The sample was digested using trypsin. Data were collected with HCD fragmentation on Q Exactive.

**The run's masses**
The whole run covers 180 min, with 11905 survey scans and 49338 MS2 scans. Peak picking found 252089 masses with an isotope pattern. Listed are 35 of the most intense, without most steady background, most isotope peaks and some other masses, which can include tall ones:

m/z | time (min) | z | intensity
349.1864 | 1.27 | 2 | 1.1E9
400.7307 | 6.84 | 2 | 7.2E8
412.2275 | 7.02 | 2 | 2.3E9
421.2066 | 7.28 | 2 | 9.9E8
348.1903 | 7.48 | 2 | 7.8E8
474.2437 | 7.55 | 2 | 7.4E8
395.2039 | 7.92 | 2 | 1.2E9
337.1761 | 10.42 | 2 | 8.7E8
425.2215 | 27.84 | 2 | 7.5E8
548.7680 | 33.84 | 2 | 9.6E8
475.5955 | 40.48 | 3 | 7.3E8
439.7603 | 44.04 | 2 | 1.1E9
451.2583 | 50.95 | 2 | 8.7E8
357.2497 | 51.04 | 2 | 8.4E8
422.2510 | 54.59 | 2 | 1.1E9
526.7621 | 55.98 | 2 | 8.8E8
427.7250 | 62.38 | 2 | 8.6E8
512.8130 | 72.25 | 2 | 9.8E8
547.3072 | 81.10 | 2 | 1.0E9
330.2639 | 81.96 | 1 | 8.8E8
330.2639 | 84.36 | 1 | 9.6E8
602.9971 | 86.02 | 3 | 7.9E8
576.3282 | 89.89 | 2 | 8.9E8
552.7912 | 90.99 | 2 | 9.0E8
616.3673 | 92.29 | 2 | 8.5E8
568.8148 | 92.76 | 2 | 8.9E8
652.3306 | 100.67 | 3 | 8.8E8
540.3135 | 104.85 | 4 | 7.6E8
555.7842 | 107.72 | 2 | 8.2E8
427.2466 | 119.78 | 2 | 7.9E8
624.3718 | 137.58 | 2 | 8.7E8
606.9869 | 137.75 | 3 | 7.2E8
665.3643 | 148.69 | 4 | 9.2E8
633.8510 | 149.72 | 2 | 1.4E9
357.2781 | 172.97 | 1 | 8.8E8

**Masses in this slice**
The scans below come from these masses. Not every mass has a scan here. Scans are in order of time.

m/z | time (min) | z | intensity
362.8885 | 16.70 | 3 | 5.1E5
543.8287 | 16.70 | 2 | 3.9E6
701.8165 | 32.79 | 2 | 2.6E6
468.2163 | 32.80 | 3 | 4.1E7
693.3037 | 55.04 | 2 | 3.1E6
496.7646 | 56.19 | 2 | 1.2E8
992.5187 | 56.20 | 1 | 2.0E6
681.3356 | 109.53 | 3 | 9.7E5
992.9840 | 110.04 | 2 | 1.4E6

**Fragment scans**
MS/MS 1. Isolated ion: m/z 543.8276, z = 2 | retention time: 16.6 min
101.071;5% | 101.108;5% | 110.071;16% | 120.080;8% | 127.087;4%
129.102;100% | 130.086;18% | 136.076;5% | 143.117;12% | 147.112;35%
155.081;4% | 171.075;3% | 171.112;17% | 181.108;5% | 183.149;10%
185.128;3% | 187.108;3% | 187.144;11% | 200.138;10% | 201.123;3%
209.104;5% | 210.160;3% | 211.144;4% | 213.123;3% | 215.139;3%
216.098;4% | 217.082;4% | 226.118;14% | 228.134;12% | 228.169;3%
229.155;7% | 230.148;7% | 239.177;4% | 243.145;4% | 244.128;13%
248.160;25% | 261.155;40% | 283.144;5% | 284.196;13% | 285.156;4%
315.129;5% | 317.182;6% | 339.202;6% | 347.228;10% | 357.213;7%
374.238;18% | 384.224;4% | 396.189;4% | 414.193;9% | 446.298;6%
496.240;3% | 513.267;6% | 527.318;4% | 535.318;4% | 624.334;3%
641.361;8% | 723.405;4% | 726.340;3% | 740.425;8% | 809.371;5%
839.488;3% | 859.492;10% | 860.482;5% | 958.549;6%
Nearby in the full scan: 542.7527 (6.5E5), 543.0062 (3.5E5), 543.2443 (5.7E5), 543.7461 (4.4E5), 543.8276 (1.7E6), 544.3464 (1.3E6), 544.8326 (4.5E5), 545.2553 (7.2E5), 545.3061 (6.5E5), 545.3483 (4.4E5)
Candidates, best first:
1) KVENAVVVTK - 99%
Matched peaks:
  129.102 y_1-H2O
  147.112 y_1
  248.160 y_2
  130.086 y_1-NH3
  859.492 y_8
  347.228 y_3
  414.193 int VENA
  641.361 b_6
  740.425 b_7
  230.148 y_2-H2O
  357.213 b_3
  958.549 y_9
  339.202 b_3-H2O
  446.298 y_4
  101.108 a_1
  315.129 int ENA
  535.318 precursor-NH3²⁺
  285.156 int NAV
  384.224 int NAVV
  723.405 b_7-NH3
  211.144 b_2-NH3
  210.160 b_2-H2O
  839.488 b_8
  228.169 b_2
  624.334 b_6-NH3

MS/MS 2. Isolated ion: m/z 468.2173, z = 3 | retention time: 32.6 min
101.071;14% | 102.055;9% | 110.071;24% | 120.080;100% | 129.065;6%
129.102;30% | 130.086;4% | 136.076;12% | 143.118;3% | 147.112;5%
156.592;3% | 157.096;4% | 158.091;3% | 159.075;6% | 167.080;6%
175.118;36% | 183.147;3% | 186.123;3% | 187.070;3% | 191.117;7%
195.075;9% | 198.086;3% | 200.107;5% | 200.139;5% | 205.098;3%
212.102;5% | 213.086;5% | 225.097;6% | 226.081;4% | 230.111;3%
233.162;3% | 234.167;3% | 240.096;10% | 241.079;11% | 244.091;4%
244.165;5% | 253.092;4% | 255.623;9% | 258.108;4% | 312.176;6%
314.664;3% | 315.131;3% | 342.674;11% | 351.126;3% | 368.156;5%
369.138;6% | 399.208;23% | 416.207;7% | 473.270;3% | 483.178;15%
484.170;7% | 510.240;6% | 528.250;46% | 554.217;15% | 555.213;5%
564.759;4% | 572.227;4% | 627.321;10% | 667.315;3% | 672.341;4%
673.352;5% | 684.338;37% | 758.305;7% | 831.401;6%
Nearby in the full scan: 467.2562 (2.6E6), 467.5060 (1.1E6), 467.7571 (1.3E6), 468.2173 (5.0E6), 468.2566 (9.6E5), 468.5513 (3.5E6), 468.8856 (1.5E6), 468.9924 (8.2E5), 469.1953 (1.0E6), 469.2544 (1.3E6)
Candidates, best first:
1) QEQDAFGVESHR - 99%
Matched peaks:
  120.080 imm F
  528.250 y_4
  684.338 y_6
  175.118 y_1
  129.102 int GV-CO
  110.071 imm H
  399.208 y_3
  483.178 b_4-H2O
  554.217 b_5-H2O
  101.071 a_1
  342.674 y_6²⁺
  241.079 b_2-NH3
  240.096 b_2-H2O
  627.321 y_5
  102.055 imm E
  255.623 y_4-H2O²⁺
  484.170 b_4-NH3
  416.207 y_7²⁺
  758.305 b_7-H2O
  831.401 y_7
  225.097 int SH
  159.075 int DA-CO
  312.176 y_2
  510.240 y_4-H2O
  369.138 b_3-NH3
  200.107 y_3²⁺
  368.156 b_3-H2O
  244.091 int QD
  258.108 b_2
  157.096 int GV
  572.227 b_5
  564.759 y_10-NH3²⁺
  158.091 y_1-NH3
  187.070 int DA
  667.315 y_6-NH3
  230.111 a_2
  156.592 y_2²⁺
  315.131 int QDA
  205.098 int FG

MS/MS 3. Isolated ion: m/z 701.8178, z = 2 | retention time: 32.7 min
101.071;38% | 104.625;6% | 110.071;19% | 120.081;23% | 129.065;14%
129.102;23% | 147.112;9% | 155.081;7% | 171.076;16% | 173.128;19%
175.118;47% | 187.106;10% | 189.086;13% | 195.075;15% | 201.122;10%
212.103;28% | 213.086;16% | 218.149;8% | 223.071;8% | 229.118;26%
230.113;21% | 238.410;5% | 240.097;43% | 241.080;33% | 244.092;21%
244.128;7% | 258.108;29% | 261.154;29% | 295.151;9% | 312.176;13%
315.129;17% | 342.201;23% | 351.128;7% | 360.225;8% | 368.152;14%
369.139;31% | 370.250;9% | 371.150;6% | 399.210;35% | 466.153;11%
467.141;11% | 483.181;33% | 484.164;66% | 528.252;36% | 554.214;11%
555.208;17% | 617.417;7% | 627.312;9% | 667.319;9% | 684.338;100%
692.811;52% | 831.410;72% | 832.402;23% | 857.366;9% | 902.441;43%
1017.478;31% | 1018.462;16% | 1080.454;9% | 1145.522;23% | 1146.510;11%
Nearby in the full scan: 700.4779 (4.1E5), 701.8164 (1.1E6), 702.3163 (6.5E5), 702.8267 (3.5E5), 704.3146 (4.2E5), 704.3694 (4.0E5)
Same neutral mass as scan 2, at another charge and at about the same time. The peaks in common include that scan's b_2, y_1, y_2, y_3, y_4, y_5, y_6 and y_7.
Candidates, best first:
1) QEQDAFGVESHR - 99%
Matched peaks:
  684.338 y_6
  831.410 y_7
  484.164 b_4-NH3
  692.811 precursor-H2O²⁺
  175.118 y_1
  902.441 y_8
  240.097 b_2-H2O
  101.071 a_1
  528.252 y_4
  399.210 y_3
  483.181 b_4-H2O
  241.080 b_2-NH3
  1017.478 y_9
  369.139 b_3-NH3
  258.108 b_2
  229.118 int VE
  120.081 imm F
  1145.522 y_10
  244.092 int QD
  230.113 a_2
  110.071 imm H
  315.129 int QDA
  555.208 b_5-NH3
  368.152 b_3-H2O
  312.176 y_2
  554.214 b_5-H2O
  201.122 int VE-CO
  627.312 y_5
  667.319 y_6-NH3
  295.151 y_2-NH3
  857.366 b_8-H2O

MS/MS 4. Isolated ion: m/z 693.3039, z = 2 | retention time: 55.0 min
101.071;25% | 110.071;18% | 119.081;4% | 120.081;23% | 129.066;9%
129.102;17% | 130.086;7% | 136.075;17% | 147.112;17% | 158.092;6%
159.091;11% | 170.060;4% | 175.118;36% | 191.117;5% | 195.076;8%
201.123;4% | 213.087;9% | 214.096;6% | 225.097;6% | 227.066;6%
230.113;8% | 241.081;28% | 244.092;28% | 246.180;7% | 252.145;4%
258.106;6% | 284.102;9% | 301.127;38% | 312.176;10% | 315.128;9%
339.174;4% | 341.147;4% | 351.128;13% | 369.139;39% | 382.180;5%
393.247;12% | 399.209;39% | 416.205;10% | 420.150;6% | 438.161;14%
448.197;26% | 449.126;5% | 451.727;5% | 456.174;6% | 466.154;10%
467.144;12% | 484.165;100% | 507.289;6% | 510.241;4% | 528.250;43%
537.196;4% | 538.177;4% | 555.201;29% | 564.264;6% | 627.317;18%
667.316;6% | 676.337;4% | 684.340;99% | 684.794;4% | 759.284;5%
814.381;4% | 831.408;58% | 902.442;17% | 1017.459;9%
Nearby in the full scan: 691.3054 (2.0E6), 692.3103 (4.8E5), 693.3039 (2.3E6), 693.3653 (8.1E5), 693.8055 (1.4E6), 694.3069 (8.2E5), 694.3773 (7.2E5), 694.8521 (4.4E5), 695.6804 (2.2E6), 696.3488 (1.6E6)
Relative to scan 3, this peptide measures about 17.03 Da lighter. Shared peaks include scan 3's y_1, y_2, y_3, y_4, y_5, y_6, y_7 and y_8. Moved by the same mass: that scan's b_2 to 241.081.
Candidates, best first:
1) [Gln->pyro-Glu]-QEQDAFGVESHR - 99%
Matched peaks:
  484.165 b_4
  684.340 y_6
  831.408 y_7
  528.250 y_4
  369.139 b_3
  399.209 y_3
  175.118 y_1
  555.201 b_5
  241.081 b_2
  244.092 int QD
  101.071 imm Q
  120.081 imm F
  110.071 imm H
  627.317 y_5
  902.442 y_8
  351.128 b_3-H2O
  467.144 b_4-NH3
  312.176 y_2
  416.205 y_7²⁺
  466.154 b_4-H2O
  315.128 int QDA
  213.087 a_2
  230.113 int EQ-CO
  667.316 y_6-NH3
  456.174 a_4
  225.097 int SH
  258.106 int EQ
  158.092 y_1-NH3
  564.264 y_10-H2O²⁺
  451.727 y_8²⁺
  759.284 b_7
  382.180 y_3-NH3
  537.196 b_5-H2O
  684.794 precursor-NH3²⁺
  538.177 b_5-NH3
  510.241 y_4-H2O
  341.147 a_3
  814.381 y_7-NH3

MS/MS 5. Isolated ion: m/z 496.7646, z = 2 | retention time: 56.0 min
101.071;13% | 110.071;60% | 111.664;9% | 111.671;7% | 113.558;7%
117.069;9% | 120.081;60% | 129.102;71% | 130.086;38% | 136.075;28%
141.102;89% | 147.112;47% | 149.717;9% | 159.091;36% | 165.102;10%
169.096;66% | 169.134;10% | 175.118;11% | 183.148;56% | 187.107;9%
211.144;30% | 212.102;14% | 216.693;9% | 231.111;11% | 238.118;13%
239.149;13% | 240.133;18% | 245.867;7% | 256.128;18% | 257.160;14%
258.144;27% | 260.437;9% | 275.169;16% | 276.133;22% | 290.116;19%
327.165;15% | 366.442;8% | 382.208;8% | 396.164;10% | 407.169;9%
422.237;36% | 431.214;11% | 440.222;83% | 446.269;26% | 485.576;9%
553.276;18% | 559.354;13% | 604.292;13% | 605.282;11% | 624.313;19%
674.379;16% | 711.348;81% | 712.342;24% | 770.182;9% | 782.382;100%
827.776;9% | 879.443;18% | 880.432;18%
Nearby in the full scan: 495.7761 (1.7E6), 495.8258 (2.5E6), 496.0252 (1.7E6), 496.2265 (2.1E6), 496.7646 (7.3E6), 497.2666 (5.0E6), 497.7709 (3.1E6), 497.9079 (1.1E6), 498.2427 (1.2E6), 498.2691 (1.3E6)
Candidates, best first:
1) LPASAMFQK - 99%
Matched peaks:
  782.382 y_7
  141.102 int PA-CO
  440.222 y_8²⁺
  711.348 y_6
  129.102 y_1-H2O
  169.096 int PA
  120.081 imm F
  183.148 a_2
  147.112 y_1
  130.086 y_1-NH3
  422.237 y_3
  211.144 b_2
  258.144 y_2-NH3
  276.133 int FQ
  624.313 y_5
  290.116 int SAM
  553.276 y_4
  879.443 y_8
  256.128 int PAS
  275.169 y_2
  327.165 int PASA
  257.160 y_2-H2O
  238.118 int PAS-H2O
  101.071 imm Q
  431.214 y_8-H2O²⁺
  407.169 int MFQ

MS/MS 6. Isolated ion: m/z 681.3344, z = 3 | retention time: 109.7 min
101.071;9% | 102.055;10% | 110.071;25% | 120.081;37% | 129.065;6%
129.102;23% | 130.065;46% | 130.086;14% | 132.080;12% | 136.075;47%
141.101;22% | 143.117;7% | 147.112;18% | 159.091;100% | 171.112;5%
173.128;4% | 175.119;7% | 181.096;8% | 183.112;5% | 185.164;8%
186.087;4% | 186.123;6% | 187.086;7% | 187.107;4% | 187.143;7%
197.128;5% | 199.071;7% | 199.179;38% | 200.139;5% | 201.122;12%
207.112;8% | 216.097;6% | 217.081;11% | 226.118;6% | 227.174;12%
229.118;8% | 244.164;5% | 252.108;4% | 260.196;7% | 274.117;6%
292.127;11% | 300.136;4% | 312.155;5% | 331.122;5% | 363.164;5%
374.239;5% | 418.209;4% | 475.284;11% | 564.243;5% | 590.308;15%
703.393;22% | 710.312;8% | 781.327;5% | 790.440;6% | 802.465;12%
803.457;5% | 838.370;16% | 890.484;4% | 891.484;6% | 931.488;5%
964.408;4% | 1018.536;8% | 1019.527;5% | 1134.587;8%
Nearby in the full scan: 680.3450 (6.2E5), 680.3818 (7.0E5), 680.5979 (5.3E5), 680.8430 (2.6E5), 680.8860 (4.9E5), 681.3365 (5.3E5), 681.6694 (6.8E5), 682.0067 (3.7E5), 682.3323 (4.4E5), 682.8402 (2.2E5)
Candidates, best first:
1) K[Carbamidomethyl]MTYEQWSEVIDTNLK - 65%
2) KM[Carbamidomethyl]TYEQWSEVIDTNLK - 5%
Matched peaks, assuming the first:
  159.091 imm W
  136.075 imm Y
  129.102 y_1-H2O
  703.393 y_6
  147.112 y_1
  838.370 b_6
  590.308 y_5
  130.086 y_1-NH3
  802.465 y_7
  475.284 y_4
  102.055 imm E
  101.071 imm Q
  1018.536 y_9
  710.312 b_5
  260.196 y_2
  374.239 y_3
  331.122 int DTN
  564.243 b_4-NH3
  300.136 b_2-NH3
  418.209 b_3

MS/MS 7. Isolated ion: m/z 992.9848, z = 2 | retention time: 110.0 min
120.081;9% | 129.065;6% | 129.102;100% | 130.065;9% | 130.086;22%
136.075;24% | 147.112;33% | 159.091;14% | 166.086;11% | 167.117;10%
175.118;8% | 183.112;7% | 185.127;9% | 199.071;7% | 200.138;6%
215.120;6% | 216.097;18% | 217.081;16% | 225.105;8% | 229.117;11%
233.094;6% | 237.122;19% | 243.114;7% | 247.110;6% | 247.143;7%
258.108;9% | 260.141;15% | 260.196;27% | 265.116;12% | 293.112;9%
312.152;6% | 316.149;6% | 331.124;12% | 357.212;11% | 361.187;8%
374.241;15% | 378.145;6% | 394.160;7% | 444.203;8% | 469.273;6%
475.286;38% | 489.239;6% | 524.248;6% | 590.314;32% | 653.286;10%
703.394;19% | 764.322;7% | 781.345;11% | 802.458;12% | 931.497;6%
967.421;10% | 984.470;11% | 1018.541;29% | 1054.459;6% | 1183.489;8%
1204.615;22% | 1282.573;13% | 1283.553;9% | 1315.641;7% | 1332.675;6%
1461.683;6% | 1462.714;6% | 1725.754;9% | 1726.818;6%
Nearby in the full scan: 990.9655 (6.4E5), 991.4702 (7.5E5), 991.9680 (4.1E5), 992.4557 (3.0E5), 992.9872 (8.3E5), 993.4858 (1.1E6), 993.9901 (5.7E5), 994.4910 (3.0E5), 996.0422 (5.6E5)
Candidates, best first:
1) KMTYEQWSEVIDTNLK - 99%
Matched peaks:
  129.102 y_1-H2O
  475.286 y_4
  147.112 y_1
  590.314 y_5
  1018.541 y_9
  260.196 y_2
  136.075 imm Y
  130.086 y_1-NH3
  1204.615 y_10
  703.394 y_6
  237.122 int TY-CO
  216.097 int TN
  217.081 int SE
  374.241 y_3
  260.141 b_2
  159.091 imm W
  1282.573 b_10
  265.116 int TY
  802.458 y_7
  331.124 int DTN
  984.470 precursor-NH3²⁺
  781.345 b_6
  229.117 int EV
  357.212 y_3-NH3
  653.286 b_5
  967.421 b_7
  293.112 int YE
  258.108 int EQ
  1725.754 b_14
  361.187 b_3
  444.203 int IDTN
  1183.489 b_9
  394.160 int TYE
  1315.641 y_11-NH3
  243.114 b_2-NH3
  199.071 int SE-H2O
  764.322 b_6-NH3
  931.497 y_8
  1054.459 b_8
  233.094 int MT
  524.248 b_4
  316.149 int SEV
  1332.675 y_11

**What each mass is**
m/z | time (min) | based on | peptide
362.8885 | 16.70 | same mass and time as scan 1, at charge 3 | KVENAVVVTK
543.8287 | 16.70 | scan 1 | KVENAVVVTK
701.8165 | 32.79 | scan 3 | QEQDAFGVESHR
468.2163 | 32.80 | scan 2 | QEQDAFGVESHR
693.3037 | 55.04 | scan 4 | [Gln->pyro-Glu]-QEQDAFGVESHR
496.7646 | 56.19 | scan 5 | LPASAMFQK
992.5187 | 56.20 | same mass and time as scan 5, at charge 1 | LPASAMFQK
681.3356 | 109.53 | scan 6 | K[Carbamidomethyl]MTYEQWSEVIDTNLK (uncertain)
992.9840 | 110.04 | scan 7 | KMTYEQWSEVIDTNLK